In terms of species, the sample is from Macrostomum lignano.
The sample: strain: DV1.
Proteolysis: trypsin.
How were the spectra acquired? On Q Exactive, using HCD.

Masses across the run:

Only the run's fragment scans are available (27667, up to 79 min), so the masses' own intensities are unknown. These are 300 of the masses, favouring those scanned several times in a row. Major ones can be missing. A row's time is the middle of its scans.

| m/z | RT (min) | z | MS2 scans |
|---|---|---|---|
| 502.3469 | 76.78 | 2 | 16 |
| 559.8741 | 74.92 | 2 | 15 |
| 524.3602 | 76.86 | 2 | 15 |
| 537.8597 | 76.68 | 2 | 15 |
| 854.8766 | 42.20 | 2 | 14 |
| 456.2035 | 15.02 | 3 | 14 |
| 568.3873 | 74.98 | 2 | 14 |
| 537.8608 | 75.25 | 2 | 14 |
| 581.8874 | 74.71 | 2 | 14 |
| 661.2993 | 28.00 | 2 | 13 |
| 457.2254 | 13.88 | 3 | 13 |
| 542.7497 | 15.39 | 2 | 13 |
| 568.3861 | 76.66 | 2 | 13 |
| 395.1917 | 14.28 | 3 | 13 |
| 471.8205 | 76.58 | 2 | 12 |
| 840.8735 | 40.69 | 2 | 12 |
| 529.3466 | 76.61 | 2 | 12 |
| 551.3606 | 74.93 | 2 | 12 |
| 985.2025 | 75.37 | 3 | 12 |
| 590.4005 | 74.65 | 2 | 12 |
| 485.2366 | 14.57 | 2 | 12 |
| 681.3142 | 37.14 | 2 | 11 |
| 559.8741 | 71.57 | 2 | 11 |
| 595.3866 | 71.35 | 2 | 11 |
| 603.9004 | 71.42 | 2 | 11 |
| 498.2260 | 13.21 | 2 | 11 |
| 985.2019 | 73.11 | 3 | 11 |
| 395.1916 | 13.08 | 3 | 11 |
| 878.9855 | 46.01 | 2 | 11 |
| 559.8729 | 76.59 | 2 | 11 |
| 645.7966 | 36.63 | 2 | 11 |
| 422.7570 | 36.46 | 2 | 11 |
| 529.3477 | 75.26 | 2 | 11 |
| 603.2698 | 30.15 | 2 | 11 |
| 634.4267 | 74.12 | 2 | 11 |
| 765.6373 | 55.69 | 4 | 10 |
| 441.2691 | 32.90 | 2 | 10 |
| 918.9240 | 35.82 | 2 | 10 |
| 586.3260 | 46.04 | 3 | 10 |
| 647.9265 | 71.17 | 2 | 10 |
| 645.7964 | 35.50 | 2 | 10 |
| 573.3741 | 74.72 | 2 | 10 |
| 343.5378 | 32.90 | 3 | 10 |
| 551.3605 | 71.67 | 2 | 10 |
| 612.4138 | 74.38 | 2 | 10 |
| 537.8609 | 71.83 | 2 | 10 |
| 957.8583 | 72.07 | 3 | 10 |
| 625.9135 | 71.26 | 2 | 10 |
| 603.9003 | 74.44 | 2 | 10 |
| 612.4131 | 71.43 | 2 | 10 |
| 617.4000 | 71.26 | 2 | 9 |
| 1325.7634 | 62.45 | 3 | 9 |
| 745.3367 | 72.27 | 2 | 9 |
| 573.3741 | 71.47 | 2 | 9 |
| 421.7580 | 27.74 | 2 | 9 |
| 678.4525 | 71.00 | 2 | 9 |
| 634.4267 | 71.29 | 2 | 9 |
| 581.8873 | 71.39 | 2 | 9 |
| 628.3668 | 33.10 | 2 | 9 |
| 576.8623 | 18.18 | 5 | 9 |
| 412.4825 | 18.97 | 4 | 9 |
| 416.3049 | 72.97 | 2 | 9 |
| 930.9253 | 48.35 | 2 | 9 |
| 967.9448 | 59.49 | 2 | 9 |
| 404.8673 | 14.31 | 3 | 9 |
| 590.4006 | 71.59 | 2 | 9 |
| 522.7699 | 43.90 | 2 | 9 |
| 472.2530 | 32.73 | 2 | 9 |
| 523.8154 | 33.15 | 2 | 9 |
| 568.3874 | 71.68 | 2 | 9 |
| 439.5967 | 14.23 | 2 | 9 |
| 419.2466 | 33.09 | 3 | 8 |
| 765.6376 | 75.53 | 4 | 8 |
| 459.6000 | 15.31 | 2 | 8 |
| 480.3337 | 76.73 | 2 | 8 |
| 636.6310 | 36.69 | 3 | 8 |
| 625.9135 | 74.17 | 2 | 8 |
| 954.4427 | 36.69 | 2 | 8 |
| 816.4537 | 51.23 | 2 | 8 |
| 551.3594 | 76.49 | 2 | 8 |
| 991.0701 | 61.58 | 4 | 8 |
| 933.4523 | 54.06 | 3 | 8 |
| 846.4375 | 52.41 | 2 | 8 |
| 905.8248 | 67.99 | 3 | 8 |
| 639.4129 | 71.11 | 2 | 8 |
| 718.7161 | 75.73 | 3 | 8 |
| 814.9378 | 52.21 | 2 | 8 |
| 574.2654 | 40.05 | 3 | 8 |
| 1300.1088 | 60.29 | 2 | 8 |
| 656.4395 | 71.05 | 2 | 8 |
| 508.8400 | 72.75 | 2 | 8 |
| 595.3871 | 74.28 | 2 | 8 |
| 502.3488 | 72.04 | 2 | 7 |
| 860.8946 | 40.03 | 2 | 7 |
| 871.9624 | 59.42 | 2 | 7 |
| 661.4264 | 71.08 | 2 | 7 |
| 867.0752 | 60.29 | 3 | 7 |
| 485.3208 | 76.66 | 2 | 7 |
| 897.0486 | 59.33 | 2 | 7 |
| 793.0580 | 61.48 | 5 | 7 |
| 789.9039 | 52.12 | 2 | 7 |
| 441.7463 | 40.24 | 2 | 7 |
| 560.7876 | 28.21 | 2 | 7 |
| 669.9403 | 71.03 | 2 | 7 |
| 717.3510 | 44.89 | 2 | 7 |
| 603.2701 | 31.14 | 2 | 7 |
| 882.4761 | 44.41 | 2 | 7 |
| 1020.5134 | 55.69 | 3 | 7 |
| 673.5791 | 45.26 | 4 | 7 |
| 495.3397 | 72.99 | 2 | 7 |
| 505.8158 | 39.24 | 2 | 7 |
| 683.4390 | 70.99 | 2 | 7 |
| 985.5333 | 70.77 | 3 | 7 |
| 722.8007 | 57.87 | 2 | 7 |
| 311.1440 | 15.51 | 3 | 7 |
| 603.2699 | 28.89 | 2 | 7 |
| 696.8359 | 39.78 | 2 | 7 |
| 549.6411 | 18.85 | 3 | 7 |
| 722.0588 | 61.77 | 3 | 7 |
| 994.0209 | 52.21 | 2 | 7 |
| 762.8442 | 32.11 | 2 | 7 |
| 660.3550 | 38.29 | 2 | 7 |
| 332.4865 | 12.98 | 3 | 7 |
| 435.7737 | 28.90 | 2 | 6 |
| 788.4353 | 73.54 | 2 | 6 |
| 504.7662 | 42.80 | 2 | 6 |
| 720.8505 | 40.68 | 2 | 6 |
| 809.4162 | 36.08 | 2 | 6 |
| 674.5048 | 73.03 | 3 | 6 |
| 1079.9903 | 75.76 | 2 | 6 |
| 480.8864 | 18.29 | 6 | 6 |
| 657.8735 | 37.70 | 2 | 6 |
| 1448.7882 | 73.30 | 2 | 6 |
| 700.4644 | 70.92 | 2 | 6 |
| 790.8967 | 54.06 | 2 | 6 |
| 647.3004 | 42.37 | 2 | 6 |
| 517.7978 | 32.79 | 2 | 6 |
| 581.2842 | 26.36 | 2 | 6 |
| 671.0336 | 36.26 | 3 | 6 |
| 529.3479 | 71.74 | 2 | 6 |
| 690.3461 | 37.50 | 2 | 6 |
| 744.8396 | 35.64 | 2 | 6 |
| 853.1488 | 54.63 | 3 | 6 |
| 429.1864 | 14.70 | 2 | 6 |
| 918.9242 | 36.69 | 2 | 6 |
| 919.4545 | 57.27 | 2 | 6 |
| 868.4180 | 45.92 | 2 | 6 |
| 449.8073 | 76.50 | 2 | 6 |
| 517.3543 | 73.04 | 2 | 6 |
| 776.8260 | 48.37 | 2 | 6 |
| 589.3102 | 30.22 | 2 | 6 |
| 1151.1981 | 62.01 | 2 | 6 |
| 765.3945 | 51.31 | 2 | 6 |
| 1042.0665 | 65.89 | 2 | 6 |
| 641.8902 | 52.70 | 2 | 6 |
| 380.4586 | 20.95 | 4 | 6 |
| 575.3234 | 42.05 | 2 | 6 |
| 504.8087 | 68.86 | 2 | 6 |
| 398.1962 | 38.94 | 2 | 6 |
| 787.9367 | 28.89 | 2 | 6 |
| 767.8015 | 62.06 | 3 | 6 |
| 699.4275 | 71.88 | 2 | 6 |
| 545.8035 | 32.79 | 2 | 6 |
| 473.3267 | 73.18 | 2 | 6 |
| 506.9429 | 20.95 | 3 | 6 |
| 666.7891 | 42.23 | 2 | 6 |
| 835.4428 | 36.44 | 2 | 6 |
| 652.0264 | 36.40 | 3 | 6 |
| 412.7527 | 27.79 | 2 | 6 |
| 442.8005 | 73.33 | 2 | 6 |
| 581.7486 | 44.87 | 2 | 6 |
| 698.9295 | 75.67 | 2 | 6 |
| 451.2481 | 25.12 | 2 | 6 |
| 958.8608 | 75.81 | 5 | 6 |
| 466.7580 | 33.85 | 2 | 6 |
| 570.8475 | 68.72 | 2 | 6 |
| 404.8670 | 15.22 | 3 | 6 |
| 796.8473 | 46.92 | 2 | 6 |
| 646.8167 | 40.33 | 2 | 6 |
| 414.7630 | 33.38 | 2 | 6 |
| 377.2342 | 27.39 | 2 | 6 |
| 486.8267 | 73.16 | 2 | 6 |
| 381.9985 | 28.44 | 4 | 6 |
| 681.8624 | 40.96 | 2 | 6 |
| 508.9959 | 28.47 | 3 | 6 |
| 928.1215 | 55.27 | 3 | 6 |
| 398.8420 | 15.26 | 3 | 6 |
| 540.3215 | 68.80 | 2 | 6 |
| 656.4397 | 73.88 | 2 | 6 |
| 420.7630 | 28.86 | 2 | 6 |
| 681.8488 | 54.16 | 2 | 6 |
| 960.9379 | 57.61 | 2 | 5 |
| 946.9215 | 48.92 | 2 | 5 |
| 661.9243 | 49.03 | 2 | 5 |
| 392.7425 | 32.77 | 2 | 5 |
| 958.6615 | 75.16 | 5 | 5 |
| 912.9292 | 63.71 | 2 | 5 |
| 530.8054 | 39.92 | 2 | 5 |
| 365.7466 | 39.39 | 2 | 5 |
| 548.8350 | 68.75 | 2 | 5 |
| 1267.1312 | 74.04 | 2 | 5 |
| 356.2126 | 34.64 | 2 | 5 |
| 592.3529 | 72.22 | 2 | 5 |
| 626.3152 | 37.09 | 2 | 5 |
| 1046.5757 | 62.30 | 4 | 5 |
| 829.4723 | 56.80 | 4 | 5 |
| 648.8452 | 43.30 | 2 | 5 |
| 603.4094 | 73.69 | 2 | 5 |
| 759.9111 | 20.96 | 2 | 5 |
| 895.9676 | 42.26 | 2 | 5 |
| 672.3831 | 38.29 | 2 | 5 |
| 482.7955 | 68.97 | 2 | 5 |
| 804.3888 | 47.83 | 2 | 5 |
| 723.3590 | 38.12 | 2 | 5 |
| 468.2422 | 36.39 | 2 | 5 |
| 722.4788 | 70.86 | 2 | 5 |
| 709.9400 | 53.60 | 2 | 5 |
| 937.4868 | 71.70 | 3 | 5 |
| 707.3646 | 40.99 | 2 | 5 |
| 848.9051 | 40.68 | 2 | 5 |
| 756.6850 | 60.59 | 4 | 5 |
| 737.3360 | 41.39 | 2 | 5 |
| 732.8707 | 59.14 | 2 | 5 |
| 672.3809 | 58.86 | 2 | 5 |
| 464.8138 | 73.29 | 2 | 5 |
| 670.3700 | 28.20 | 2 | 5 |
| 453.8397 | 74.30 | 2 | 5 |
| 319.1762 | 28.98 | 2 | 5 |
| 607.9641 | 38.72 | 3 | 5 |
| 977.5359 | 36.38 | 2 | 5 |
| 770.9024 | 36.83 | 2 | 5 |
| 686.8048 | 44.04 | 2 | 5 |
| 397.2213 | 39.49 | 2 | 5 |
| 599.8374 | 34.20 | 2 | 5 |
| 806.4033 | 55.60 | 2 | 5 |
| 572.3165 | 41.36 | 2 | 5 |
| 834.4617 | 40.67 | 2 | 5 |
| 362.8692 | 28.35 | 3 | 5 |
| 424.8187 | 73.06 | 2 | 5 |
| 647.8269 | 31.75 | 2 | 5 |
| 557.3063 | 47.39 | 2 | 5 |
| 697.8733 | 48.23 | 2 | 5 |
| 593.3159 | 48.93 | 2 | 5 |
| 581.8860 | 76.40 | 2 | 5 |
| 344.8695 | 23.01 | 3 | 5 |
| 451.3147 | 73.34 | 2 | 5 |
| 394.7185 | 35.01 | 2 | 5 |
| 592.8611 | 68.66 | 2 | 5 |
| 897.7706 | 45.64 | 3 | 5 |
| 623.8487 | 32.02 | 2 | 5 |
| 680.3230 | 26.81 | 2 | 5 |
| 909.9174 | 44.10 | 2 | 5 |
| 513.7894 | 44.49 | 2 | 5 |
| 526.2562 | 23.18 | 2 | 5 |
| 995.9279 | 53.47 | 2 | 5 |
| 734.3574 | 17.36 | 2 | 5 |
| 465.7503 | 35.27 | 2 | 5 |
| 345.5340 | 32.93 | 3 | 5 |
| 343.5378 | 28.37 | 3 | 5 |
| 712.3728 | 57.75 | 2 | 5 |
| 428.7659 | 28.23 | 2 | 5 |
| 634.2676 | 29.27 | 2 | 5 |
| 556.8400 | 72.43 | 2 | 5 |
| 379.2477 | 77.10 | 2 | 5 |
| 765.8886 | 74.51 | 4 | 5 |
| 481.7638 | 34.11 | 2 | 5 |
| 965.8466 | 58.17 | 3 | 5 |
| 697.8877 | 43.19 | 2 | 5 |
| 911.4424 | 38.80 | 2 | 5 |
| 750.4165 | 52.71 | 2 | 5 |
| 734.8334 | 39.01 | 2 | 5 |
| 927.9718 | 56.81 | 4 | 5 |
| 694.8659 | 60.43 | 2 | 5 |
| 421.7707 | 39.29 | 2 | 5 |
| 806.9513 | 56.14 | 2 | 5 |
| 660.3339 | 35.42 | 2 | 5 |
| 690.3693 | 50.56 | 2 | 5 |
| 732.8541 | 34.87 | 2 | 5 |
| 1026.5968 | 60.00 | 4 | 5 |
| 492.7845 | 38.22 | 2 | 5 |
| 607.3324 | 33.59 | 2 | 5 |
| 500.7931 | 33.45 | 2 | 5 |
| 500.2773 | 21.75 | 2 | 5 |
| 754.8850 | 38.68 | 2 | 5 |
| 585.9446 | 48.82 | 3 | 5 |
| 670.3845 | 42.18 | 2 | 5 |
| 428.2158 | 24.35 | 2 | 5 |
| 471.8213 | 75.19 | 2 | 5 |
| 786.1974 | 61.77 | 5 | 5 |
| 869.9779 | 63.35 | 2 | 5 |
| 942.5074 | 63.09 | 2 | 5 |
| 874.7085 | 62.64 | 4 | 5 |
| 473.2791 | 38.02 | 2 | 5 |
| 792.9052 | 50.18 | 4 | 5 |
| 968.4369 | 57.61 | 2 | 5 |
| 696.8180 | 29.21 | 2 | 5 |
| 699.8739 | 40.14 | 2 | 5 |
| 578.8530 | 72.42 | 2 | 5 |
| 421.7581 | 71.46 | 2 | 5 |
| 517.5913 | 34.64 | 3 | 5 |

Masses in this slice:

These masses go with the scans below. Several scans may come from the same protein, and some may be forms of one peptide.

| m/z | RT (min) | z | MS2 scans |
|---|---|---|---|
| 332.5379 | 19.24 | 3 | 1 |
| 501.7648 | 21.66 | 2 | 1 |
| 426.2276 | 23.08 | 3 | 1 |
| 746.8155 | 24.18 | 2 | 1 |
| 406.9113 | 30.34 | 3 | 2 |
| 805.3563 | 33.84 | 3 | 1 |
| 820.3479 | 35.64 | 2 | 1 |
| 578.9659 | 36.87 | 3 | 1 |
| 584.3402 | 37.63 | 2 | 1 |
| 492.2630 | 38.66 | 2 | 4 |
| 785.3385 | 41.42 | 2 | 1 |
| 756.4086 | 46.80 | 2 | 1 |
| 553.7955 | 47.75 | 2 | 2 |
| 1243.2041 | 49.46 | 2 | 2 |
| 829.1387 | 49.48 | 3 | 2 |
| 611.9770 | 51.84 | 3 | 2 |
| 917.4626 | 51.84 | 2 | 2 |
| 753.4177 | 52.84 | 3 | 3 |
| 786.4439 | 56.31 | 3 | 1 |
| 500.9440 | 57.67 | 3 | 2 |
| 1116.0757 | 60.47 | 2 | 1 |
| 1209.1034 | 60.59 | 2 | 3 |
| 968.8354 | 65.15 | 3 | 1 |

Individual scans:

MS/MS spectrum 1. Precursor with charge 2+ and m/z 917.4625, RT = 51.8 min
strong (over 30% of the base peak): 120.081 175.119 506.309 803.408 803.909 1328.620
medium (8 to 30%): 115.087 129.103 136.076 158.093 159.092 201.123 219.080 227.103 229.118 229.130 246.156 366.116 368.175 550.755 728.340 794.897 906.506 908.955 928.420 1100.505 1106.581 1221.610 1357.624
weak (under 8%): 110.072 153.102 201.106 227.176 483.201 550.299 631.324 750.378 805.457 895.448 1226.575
Hits: {"VEPMRDAETLADFLAR": "98%"}
Fragment annotation:
imm. F	120.081
y1-NH3	158.093
y1	175.119
a2	201.123
int. EP	227.103
b2	229.118
y2-NH3	229.130
y2	246.156
y4	506.309
b6	728.340
y14++	803.408
y14++ isotope	803.909
y7	805.457
y8	906.506
precursor-NH3++	908.955
b8	928.420
y10	1106.581
y11	1221.610
b12	1328.620

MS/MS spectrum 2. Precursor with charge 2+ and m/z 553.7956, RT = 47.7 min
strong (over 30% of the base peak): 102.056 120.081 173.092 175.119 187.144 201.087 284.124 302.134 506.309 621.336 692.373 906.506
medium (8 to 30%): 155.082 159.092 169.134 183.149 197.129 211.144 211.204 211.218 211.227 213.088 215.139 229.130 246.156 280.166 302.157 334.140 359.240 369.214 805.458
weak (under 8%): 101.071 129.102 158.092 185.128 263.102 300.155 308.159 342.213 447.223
Compared with scan 1, the neutral mass is about 727.33 Da lighter. Shared peaks include that scan's y1, y2, y4, y7 and y8. Moved by the same mass: that scan's b8 to 201.087 (b2 here).
Hits: {"AETLADFLAR": "99%"}
Fragment annotation:
imm. E	102.056
imm. F	120.081
y1-NH3	158.092
a2	173.092
y1	175.119
int. LA	185.128
int. TL-CO	187.144
int. TL-H2O	197.129
b2	201.087
int. TL	215.139
y2-NH3	229.130
y2	246.156
int. DF	263.102
b3-H2O	284.124
int. LAD	300.155
b3	302.134
int. ADF	334.140
y3-NH3	342.213
y3	359.240
int. LADF	447.223
y4	506.309
y5	621.336
y6	692.373
y7	805.458
y8	906.506

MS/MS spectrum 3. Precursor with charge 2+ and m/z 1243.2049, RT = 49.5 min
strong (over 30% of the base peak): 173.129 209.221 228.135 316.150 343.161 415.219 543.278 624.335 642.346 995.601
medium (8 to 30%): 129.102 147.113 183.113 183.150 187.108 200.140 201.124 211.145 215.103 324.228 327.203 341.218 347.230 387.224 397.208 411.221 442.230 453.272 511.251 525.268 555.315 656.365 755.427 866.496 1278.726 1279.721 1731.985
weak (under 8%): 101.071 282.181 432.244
Hits: {"SIDVQVLPLLEPADHREIITVK": "90%"}
Fragment annotation:
imm. Q	101.071
y1-H2O	129.102
y1	147.113
a2	173.129
b2-H2O	183.113
int. LP-CO	183.150
int. DV-CO	187.108
int. VQ-CO	200.140
b2	201.124
int. LP	211.145
int. DV	215.103
int. VQ	228.135
b3	316.150
int. LPL	324.228
int. VQV	327.203
int. QVL	341.218
int. DVQ	343.161
y3	347.230
a4	387.224
b4-H2O	397.208
int. LEPA	411.221
b4	415.219
int. DVQV	442.230
int. PLLE	453.272
b5-H2O	525.268
b5	543.278
b6-H2O	624.335
b6	642.346
b7	755.427
y8	995.601
y11	1278.726
y11 isotope	1279.721

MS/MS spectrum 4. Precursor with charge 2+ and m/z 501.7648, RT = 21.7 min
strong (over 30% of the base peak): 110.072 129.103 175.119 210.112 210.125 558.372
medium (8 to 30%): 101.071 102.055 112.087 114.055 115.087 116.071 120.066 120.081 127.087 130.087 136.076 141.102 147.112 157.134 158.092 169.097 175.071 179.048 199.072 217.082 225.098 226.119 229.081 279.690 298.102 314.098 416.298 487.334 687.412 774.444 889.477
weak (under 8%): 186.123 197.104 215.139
Hits: {"(ac)-ADSEAALKR": "99%"}
Fragment annotation:
imm. E	102.055
imm. R-NH3	112.087
b1	114.055
y1-NH3	158.092
y1	175.119
b2	229.081
y5++	279.690
b3-H2O	298.102
y3	416.298
y4	487.334
y5	558.372
y6	687.412
y7	774.444
y8	889.477

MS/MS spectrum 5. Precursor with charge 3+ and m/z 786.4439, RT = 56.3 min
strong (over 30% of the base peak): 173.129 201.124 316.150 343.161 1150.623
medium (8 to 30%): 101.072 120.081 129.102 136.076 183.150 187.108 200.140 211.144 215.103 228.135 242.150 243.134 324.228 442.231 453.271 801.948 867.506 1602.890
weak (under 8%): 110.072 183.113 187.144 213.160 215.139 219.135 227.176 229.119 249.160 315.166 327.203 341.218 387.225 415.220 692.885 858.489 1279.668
Compared with scan 3, the neutral mass is about 128.09 Da lighter. Recurring here: that scan's b2, b3 and b4. Shifted by that mass: scan 3's y8 to 867.506 (y7 here), y11 to 1150.623 (y10 here).
Hits: {"SIDVQVLPLLEPADHREIITV": "90%"}
Fragment annotation:
imm. Q	101.072
imm. H	110.072
a2	173.129
b2-H2O	183.113
int. LP-CO	183.150
int. DV-CO	187.108
int. IT-CO	187.144
int. VQ-CO	200.140
b2	201.124
int. LP	211.144
int. VL	213.160
int. DV	215.103
int. IT	215.139
y2	219.135
int. LL	227.176
int. VQ	228.135
int. ID	229.119
int. LE	243.134
b3	316.150
int. LPL	324.228
int. VQV	327.203
int. QVL	341.218
int. DVQ	343.161
a4	387.225
b4	415.220
int. DVQV	442.231
int. PLLE	453.271
y14++	801.948
y15++	858.489
y7	867.506
y10	1150.623
y11	1279.668
y14	1602.890

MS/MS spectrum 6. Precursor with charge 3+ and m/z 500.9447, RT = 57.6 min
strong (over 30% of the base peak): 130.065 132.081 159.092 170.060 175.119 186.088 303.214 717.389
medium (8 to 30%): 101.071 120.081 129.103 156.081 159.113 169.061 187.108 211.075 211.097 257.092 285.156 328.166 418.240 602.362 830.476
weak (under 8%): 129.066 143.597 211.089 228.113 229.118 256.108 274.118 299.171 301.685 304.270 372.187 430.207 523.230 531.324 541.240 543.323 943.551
Hits: {"WSVGQILDALDKR": "99%"}
Fragment annotation:
imm. Q	101.071
y2-NH3++	143.597
imm. W	159.092
int. SV-CO	159.113
y1	175.119
int. GQ	186.088
int. SV	187.108
int. LD	229.118
b2-H2O	256.108
b2	274.118
int. VGQ	285.156
int. GQI	299.171
y5++	301.685
y2	303.214
int. SVGQ	372.187
y3	418.240
b4	430.207
y4	531.324
b5-NH3	541.240
y5	602.362
y6	717.389
y7	830.476
y8	943.551

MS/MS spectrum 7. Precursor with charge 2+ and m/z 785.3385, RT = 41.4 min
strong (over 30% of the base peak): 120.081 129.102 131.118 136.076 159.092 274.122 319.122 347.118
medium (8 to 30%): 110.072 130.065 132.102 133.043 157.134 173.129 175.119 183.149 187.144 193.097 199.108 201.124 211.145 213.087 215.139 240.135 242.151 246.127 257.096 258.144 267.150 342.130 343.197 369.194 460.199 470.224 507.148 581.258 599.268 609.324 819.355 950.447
Hits: no reliable match

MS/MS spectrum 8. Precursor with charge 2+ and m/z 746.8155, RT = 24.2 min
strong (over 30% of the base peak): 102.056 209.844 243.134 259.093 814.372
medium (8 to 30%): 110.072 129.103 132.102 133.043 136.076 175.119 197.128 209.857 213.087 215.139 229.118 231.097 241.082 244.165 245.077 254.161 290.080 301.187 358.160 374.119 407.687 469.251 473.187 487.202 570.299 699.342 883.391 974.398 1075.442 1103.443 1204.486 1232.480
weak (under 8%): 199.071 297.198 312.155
Hits: {"RPNTTEDC(cam)EEEL": "99%"}
Fragment annotation:
imm. E	102.056
y1	132.102
imm. C(cam)	133.043
y2-H2O	243.134
b2	254.161
b7++	407.687
b4	469.251
b5	570.299
b6	699.342
b7	814.372
b8	974.398
a9	1075.442
b9	1103.443
a10	1204.486
b10	1232.480

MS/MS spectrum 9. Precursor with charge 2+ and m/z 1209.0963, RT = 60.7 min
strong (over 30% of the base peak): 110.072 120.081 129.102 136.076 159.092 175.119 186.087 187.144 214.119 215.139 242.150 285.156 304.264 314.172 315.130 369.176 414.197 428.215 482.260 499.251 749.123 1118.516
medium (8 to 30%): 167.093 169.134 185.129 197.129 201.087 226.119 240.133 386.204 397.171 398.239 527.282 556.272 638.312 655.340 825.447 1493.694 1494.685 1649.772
Hits: {"VNAELAGLGVFVEPMRDAETLAD": "90%"}
Fragment annotation:
imm. F	120.081
b2	214.119
int. LAG	242.150
b3	285.156
int. AEL	314.172
int. NAE	315.130
a4	386.204
b4-NH3	397.171
b4	414.197
int. NAEL	428.215
b5	527.282
b7-NH3	638.312
b7	655.340
b9	825.447
y10	1118.516
y13	1493.694
y15	1649.772

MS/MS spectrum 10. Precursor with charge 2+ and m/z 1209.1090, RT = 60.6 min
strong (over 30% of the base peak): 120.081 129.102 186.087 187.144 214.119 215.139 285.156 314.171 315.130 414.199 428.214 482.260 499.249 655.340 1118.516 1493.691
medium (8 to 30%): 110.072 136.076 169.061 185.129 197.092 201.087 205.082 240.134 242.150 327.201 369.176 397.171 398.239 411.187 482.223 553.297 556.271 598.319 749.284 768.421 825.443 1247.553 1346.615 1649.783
The same precursor as scan 9 and at about the same time. The peaks in common include scan 9's b2, b3, b4, b7, b9, y10, y13 and y15.
Hits: {"VNAELAGLGVFVEPMRDAETLAD": "99%"}
Fragment annotation:
imm. F	120.081
int. LA	185.129
int. NA	186.087
int. TL-CO	187.144
b2-NH3	197.092
int. AE	201.087
y2	205.082
b2	214.119
int. TL	215.139
int. LAG	242.150
b3	285.156
int. AEL	314.171
int. NAE	315.130
int. GLGV	327.201
b4-NH3	397.171
b4	414.199
int. NAEL	428.214
b6	598.319
b7	655.340
b8	768.421
b9	825.443
y10	1118.516
y11	1247.553
y12	1346.615
y13	1493.691
y15	1649.783

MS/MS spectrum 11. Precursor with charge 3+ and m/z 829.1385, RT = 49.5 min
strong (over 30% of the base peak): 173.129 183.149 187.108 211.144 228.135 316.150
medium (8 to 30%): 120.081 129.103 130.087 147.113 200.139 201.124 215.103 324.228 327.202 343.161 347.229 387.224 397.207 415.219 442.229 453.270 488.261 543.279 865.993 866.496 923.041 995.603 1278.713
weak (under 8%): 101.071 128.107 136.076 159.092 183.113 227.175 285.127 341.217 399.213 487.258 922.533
Same neutral mass as scan 3, in a different charge state and at about the same time. Recurring here: that scan's b2, b3, b4, b5, y1, y3, y8 and y11.
Hits: {"SIDVQVLPLLEPADHREIITVK": "90%"}
Fragment annotation:
imm. Q	101.071
y1-H2O	129.103
y1-NH3	130.087
y1	147.113
a2	173.129
b2-H2O	183.113
int. LP-CO	183.149
int. DV-CO	187.108
int. VQ-CO	200.139
b2	201.124
int. LP	211.144
int. DV	215.103
int. LL	227.175
int. VQ	228.135
b3	316.150
int. LPL	324.228
int. VQV	327.202
int. QVL	341.217
int. DVQ	343.161
y3	347.229
a4	387.224
b4-H2O	397.207
b4	415.219
int. DVQV	442.229
int. PLLE	453.270
b5	543.279
y15++	865.993
y15++ isotope	866.496
y16++	922.533
y16++ isotope	923.041
y8	995.603
y11	1278.713

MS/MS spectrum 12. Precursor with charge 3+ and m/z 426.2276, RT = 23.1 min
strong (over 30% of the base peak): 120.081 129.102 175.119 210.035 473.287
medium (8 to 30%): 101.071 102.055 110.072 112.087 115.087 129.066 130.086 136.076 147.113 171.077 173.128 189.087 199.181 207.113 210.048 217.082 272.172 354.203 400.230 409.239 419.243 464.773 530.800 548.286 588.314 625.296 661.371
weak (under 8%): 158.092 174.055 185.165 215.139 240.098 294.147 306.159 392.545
Hits: {"TDDKRIEIMR": "99%"}
Fragment annotation:
imm. E	102.055
imm. R-NH3	112.087
y1-NH3	158.092
y1	175.119
a2	189.087
b2	217.082
y2	306.159
y8+++	354.203
y9+++	392.545
y6-H2O++	400.230
y6++	409.239
y3	419.243
y7-NH3++	464.773
y7++	473.287
y8++	530.800
y4	548.286
y9++	588.314
y5	661.371

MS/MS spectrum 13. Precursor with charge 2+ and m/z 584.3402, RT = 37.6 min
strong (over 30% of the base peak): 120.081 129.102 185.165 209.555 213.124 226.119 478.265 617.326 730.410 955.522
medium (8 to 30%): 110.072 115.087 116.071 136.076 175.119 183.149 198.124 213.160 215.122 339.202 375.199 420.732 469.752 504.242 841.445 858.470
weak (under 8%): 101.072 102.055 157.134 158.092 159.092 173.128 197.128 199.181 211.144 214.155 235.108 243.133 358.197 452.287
Hits: {"LVPQILEAER": "99%"}
Fragment annotation:
imm. Q	101.072
imm. E	102.055
y1-NH3	158.092
y1	175.119
a2	185.165
int. VP	197.128
int. PQ-CO	198.124
b2	213.160
int. PQ	226.119
int. LE	243.133
int. PQI	339.202
y3	375.199
y7-H2O++	420.732
int. PQIL	452.287
y8-NH3++	469.752
y8++	478.265
y4	504.242
y5	617.326
y6	730.410
y7-NH3	841.445
y7	858.470
y8	955.522

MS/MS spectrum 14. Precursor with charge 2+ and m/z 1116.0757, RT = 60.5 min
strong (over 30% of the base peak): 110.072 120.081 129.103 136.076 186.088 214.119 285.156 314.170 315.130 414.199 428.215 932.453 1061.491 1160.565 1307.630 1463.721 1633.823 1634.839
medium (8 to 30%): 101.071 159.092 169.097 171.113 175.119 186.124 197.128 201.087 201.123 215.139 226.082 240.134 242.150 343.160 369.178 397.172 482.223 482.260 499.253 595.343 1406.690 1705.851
Compared with scan 9, the neutral mass is about 186.04 Da lighter. Shared peaks include that scan's b2, b3 and b4. Shifted by that mass: that scan's y13 to 1307.630 (y11 here), y15 to 1463.721 (y13 here).
Hits: {"VNAELAGLGVFVEPMRDAETL": "99%"}
Fragment annotation:
imm. F	120.081
int. GL	171.113
int. NA	186.088
a2	186.124
int. AE	201.087
b2	214.119
y2-H2O	215.139
int. LAG	242.150
b3	285.156
int. AEL	314.170
int. NAE	315.130
b4-NH3	397.172
b4	414.199
int. NAEL	428.215
y8	932.453
y9	1061.491
y10	1160.565
y11	1307.630
y12	1406.690
y13	1463.721
y15	1633.823
y15 isotope	1634.839

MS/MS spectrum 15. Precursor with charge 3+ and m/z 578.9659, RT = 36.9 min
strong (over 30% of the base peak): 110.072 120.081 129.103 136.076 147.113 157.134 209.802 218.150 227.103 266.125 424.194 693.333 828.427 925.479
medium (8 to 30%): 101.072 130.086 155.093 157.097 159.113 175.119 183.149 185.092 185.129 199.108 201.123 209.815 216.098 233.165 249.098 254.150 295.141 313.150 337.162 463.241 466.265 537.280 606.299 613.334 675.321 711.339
Hits: {"HQASLSSVPSQFTFAK": "99%"}
Fragment annotation:
imm. Q	101.072
imm. H	110.072
imm. F	120.081
y1-H2O	129.103
y1-NH3	130.086
y1	147.113
int. PS-CO	157.097
int. PS	185.092
y2-NH3	201.123
int. SQ	216.098
y2	218.150
b2-NH3	249.098
b2	266.125
int. PSQ-H2O	295.141
int. PSQ	313.150
b3	337.162
b4	424.194
y8++	463.241
y4	466.265
b5	537.280
b6-H2O	606.299
y5	613.334
b7-H2O	693.333
b7	711.339
y7	828.427
y8	925.479

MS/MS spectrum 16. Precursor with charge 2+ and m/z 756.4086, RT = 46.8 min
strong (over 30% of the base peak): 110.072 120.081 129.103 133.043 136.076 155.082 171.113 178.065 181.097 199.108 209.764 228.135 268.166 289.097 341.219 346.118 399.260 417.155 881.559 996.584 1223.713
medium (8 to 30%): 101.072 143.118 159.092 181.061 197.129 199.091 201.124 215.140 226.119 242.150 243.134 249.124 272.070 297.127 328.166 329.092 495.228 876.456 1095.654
Hits: {"C(cam)QGAVDGGIRVPGLL": "90%"}
Fragment annotation:
imm. Q	101.072
a1	133.043
int. GAV	228.135
int. PGL	268.166
b2-NH3	272.070
b2	289.097
b3-NH3	329.092
b3	346.118
y4	399.260
b4	417.155
y9	881.559
y10	996.584
y11	1095.654
y13	1223.713

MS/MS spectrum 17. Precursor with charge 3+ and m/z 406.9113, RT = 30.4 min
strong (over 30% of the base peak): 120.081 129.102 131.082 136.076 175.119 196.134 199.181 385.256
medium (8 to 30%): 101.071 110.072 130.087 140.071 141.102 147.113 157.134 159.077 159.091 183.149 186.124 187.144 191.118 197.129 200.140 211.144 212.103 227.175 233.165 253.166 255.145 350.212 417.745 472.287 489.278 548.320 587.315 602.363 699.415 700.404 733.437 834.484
Hits: {"SALLTGKYPIR": "99%"}
Fragment annotation:
a2	131.082
imm. Y	136.076
b2	159.077
y1	175.119
y3	385.256
b8++	417.745
y4	548.320
y6	733.437

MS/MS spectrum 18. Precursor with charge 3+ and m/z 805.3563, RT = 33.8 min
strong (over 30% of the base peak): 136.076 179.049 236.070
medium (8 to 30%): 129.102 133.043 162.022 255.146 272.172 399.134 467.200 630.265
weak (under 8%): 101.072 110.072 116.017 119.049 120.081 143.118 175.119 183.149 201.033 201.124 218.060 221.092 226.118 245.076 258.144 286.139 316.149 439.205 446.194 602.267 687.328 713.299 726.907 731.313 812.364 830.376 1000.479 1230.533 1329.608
Hits: {"GSANHYTVGIDDVKESDAGVYGC(cam)": "90%"}
Fragment annotation:
imm. H	110.072
imm. C(cam)	133.043
imm. Y	136.076
y1	179.049
int. TV	201.124
y2-H2O	218.060
int. YG	221.092
y2	236.070
int. KE	258.144
int. GID	286.139
y3	399.134
a5	439.205
b5	467.200
a6	602.267
b6	630.265
b7-H2O	713.299
b7	731.313
b8-H2O	812.364
b8	830.376
b10	1000.479
b12	1230.533
b13	1329.608

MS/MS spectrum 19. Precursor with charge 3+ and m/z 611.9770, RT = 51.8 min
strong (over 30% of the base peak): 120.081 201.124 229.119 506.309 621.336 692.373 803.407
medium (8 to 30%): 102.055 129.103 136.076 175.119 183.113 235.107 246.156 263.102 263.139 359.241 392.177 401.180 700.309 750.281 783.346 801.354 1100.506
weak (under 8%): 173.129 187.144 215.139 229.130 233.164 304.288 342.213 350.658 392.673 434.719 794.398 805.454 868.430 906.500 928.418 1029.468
The same neutral mass as scan 1, at another charge and at about the same time. Recurring here: scan 1's b2, b8, y1, y2, y4, y7, y8 and y14++.
Hits: {"VEPMRDAETLADFLAR": "99%"}
Fragment annotation:
imm. E	102.055
imm. F	120.081
y1	175.119
int. TL-CO	187.144
a2	201.124
int. TL	215.139
b2	229.119
y2-NH3	229.130
int. DF-CO	235.107
y2	246.156
int. DF	263.102
y3-NH3	342.213
y3	359.241
y4	506.309
y5	621.336
y6	692.373
int. PMRDAE	700.309
y14-H2O++	794.398
y14++	803.407
y7	805.454
y8	906.500
b8	928.418
b9	1029.468

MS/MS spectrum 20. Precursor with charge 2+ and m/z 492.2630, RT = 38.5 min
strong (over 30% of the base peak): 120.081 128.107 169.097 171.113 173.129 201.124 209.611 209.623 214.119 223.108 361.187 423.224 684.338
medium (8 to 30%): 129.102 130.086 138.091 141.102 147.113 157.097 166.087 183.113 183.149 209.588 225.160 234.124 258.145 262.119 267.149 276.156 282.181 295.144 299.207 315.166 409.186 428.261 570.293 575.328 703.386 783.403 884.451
Hits: {"VTVNFFEK": "99%"}
Fragment annotation:
imm. F	120.081
y1-H2O	129.102
y1-NH3	130.086
y1	147.113
a2	173.129
b2-H2O	183.113
b2	201.124
int. VN	214.119
int. NF-CO	234.124
y2-H2O	258.145
int. NF	262.119
int. FF-CO	267.149
y2	276.156
b3-H2O	282.181
int. FF	295.144
int. TVN	315.166
int. VNF	361.187
int. NFF	409.186
y3	423.224
y4	570.293
y5	684.338
y6	783.403
y7	884.451

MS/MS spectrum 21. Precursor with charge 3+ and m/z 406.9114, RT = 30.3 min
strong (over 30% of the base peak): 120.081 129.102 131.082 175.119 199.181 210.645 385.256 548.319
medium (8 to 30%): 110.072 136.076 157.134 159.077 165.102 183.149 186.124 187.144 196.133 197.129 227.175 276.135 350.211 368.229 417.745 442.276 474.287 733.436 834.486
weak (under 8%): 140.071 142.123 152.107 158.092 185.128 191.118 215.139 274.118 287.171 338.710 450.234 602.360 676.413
Same precursor as scan 17 and at about the same time. Recurring here: scan 17's b2, y1, y3, y4 and y6.
Hits: {"SALLTGKYPIR": "99%"}
Fragment annotation:
a2	131.082
imm. Y	136.076
int. AL-CO	157.134
y1-NH3	158.092
b2	159.077
y1	175.119
int. AL	185.128
int. GK	186.124
int. LT-CO	187.144
int. LT-H2O	197.129
int. LL-CO	199.181
int. LT	215.139
int. LL	227.175
int. TGK	287.171
y5++	338.710
y3-NH3	368.229
y3	385.256
int. TGKY	450.234
y8++	474.287
y4	548.319
y5	676.413
y6	733.436

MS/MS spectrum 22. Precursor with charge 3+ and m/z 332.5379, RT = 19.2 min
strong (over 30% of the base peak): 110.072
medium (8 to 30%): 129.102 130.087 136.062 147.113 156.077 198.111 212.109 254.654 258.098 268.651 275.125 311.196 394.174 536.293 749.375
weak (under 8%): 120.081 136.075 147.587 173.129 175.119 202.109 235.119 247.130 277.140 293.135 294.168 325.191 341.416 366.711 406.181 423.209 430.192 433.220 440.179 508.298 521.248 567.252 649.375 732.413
Hits: {"HREIITVK": "95%"}
Fragment annotation:
imm. H	110.072
y1-H2O	129.102
y1-NH3	130.087
y1	147.113
b2++	147.587
b3++	212.109
b4++	268.651
b2-NH3	277.140
b2	294.168
b5++	325.191
b6-H2O++	366.711
b3-NH3	406.181
b3	423.209
a4	508.298
b4	536.293
b5	649.375
b6-H2O	732.413

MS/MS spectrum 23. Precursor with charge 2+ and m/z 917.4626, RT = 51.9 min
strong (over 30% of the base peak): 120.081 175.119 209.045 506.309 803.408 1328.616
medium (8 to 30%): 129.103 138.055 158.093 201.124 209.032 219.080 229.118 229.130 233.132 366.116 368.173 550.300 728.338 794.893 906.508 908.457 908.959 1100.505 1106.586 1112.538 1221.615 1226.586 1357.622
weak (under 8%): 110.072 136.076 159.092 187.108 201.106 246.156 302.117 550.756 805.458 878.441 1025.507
The same precursor as scan 1 and at about the same time. Shared peaks include scan 1's y1, y2, y4, y7, y8, y10, y11 and y14++.
Hits: {"VEPMRDAETLADFLAR": "98%"}
Fragment annotation:
imm. F	120.081
y1-NH3	158.093
y1	175.119
a2	201.124
b2	229.118
y2-NH3	229.130
y2	246.156
y4	506.309
b6	728.338
b14++	794.893
y14++	803.408
y7	805.458
y8	906.508
precursor-H2O++	908.457
precursor-H2O++ isotope	908.959
y10	1106.586
y11	1221.615
b12	1328.616

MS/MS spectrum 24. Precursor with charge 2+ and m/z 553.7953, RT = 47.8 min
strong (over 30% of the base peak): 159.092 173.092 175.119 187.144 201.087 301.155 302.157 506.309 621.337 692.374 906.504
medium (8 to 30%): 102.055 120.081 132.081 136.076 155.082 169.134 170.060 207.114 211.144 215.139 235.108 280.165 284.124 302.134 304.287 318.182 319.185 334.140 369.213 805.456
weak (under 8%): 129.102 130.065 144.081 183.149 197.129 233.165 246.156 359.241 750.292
The same precursor as scan 2 and at about the same time. Shared peaks include scan 2's y1, y2, y3, y4, y5, y6, y7 and y8.
Hits: {"AETLADFLAR": "99%"}
Fragment annotation:
imm. E	102.055
imm. F	120.081
a2	173.092
y1	175.119
int. TL-CO	187.144
int. TL-H2O	197.129
b2	201.087
int. TL	215.139
y2	246.156
b3-H2O	284.124
b3	302.134
int. ADF	334.140
y3	359.241
y4	506.309
y5	621.337
y6	692.374
y7	805.456
y8	906.504

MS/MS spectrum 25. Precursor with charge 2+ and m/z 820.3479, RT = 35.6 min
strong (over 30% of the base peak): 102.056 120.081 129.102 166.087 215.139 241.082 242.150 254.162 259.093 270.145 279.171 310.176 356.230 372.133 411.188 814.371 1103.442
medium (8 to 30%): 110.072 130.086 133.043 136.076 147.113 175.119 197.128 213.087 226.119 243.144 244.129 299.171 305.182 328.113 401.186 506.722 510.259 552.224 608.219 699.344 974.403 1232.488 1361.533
Against scan 8, this peptide measures about 147.06 Da heavier. Shared peaks include scan 8's b2, b6, b7, b8, b9 and b10. Moved by the same mass: scan 8's y1 to 279.171 (y2 here).
Hits: {"RPNTTEDC(cam)EEELF": "99%"}
Fragment annotation:
imm. E	102.056
imm. F	120.081
imm. C(cam)	133.043
y1	166.087
b2	254.162
y2	279.171
b9++	552.224
b6	699.344
b7	814.371
b8	974.403
b9	1103.442
b10	1232.488
b11	1361.533

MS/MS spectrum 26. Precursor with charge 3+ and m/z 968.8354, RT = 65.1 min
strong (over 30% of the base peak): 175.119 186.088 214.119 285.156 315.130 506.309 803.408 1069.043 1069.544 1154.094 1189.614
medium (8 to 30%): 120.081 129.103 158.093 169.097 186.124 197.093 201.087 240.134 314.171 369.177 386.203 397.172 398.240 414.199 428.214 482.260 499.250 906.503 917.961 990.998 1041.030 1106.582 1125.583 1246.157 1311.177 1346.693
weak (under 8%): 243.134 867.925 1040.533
Compared with scan 10, this peptide measures about 487.28 Da heavier. Shared peaks include that scan's b2, b3 and b4.
Hits: {"VNAELAGLGVFVEPMRDAETLADFLAR": "99%"}
Fragment annotation:
imm. F	120.081
y1-NH3	158.093
y1	175.119
int. NA	186.088
a2	186.124
b2-NH3	197.093
int. AE	201.087
b2	214.119
int. EL	243.134
b3	285.156
int. AEL	314.171
int. NAE	315.130
a4	386.203
b4-NH3	397.172
b4	414.199
int. NAEL	428.214
y4	506.309
y14++	803.408
y15++	867.925
y8	906.503
y17++	990.998
y18++	1040.533
y18++ isotope	1041.030
y19++	1069.043
y19++ isotope	1069.544
y10	1106.582
y20++	1125.583
y21++	1154.094
y22++	1189.614
y23++	1246.157

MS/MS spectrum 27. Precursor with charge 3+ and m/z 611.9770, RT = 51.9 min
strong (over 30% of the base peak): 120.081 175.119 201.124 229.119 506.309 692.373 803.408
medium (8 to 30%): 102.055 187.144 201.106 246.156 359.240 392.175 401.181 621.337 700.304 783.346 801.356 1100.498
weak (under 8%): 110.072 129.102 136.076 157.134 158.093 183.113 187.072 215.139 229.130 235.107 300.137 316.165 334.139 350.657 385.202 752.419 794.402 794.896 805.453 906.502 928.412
Same precursor as scan 19 and at about the same time. Recurring here: that scan's y2, y3, y4, y5, y6, y7, y8 and y14++.
Hits: {"VEPMRDAETLADFLAR": "99%"}
Fragment annotation:
imm. E	102.055
imm. F	120.081
y1-NH3	158.093
y1	175.119
int. DA	187.072
int. TL-CO	187.144
a2	201.124
int. TL	215.139
b2	229.119
y2-NH3	229.130
y2	246.156
int. ADF	334.139
y3	359.240
int. PMR	385.202
y4	506.309
y5	621.337
y6	692.373
y14-H2O++	794.402
b14++	794.896
y14++	803.408
y7	805.453
y8	906.502
b8	928.412

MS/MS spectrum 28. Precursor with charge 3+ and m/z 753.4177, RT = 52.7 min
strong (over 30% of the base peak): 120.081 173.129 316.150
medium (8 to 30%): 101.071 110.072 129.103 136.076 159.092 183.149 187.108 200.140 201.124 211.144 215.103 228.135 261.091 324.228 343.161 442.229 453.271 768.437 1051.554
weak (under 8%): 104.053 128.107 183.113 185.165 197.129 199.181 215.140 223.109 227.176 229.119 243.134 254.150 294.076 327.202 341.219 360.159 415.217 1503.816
Against scan 5, the neutral mass is about 99.08 Da lighter. The peaks in common include that scan's b2, b3 and b4. Moved by the same mass: scan 5's y7 to 768.437 (y6 here), y10 to 1051.554 (y9 here), y14 to 1503.816 (y13 here).
Hits: {"SIDVQVLPLLEPADHREIIT": "90%"}
Fragment annotation:
imm. Q	101.071
imm. H	110.072
a2	173.129
b2-H2O	183.113
int. LP-CO	183.149
int. DV-CO	187.108
int. LL-CO	199.181
int. VQ-CO	200.140
b2	201.124
int. LP	211.144
int. DV	215.103
y2-H2O	215.140
int. LL	227.176
int. VQ	228.135
int. ID	229.119
int. LE	243.134
b3	316.150
int. LPL	324.228
int. VQV	327.202
int. QVL	341.219
int. DVQ	343.161
b4	415.217
int. DVQV	442.229
int. PLLE	453.271
y6	768.437
y9	1051.554
y13	1503.816

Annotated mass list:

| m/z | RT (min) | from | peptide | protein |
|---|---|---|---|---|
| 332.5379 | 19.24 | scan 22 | HREIITVK | Ig-like domain-containing protein (A0A1I8I158) |
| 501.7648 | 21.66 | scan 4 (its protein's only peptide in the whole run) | (ac)-ADSEAALKR | MPN domain-containing protein (A0A267FW22) (rests on one peptide) |
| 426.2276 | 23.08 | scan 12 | TDDKRIEIMR | Ig-like domain-containing protein (A0A1I8I158) |
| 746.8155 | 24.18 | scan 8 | RPNTTEDC(cam)EEEL | Cytochrome b-c1 complex subunit 6 (A0A267FHK4) |
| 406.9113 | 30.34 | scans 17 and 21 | SALLTGKYPIR | Sulfatase N-terminal domain-containing protein (A0A267H5J5) |
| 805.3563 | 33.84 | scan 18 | GSANHYTVGIDDVKESDAGVYGC(cam) | Ig-like domain-containing protein (A0A1I8I158) |
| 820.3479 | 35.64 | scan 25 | RPNTTEDC(cam)EEELF | Cytochrome b-c1 complex subunit 6 (A0A267FHK4) |
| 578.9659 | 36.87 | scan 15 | HQASLSSVPSQFTFAK | Sulfatase N-terminal domain-containing protein (A0A267H5J5) |
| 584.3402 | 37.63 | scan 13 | LVPQILEAER | Sulfatase N-terminal domain-containing protein (A0A267H5J5) |
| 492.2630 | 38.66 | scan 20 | VTVNFFEK | Ig-like domain-containing protein (A0A1I8I158) |
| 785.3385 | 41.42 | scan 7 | unassigned | - |
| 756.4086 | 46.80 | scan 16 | C(cam)QGAVDGGIRVPGLL | Sulfatase N-terminal domain-containing protein (A0A267H5J5) |
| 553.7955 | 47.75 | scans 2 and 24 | AETLADFLAR | Ig-like domain-containing protein (A0A1I8I158) |
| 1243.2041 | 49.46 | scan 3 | SIDVQVLPLLEPADHREIITVK | Ig-like domain-containing protein (A0A1I8I158) |
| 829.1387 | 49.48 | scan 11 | SIDVQVLPLLEPADHREIITVK | Ig-like domain-containing protein (A0A1I8I158) |
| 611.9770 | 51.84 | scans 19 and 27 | VEPMRDAETLADFLAR | Ig-like domain-containing protein (A0A1I8I158) |
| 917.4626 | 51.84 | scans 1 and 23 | VEPMRDAETLADFLAR | Ig-like domain-containing protein (A0A1I8I158) |
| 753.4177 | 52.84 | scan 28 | SIDVQVLPLLEPADHREIIT | Ig-like domain-containing protein (A0A1I8I158) |
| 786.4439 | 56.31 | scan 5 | SIDVQVLPLLEPADHREIITV | Ig-like domain-containing protein (A0A1I8I158) |
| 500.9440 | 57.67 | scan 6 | WSVGQILDALDKR | Sulfatase N-terminal domain-containing protein (A0A267H5J5) |
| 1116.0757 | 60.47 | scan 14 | VNAELAGLGVFVEPMRDAETL | Ig-like domain-containing protein (A0A1I8I158) |
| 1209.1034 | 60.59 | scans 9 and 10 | VNAELAGLGVFVEPMRDAETLAD | Ig-like domain-containing protein (A0A1I8I158) |
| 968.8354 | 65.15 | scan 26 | VNAELAGLGVFVEPMRDAETLADFLAR | Ig-like domain-containing protein (A0A1I8I158) |

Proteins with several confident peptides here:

- Scans 1, 2, 3, 5, 9, 10, 11, 12, 14, 18, 19, 20, 22, 23, 24, 26, 27 and 28: 12 peptides of Ig-like domain-containing protein (A0A1I8I158). These scans cover residues 544-565, 576-635 and 637-644 of its 1248 residues.
- Scans 6, 13, 15, 16, 17 and 21: 5 peptides of Sulfatase N-terminal domain-containing protein (BOX15_Mlig030424g1, A0A267H5J5). These scans cover residues 91-101, 330-342, 382-396, 534-543 and 545-560 of its 588 residues.
- Scans 8 and 25: 2 peptides of Cytochrome b-c1 complex subunit 6 (BOX15_Mlig008739g1, A0A267FHK4). These scans cover residues 49-61 of its 80 residues.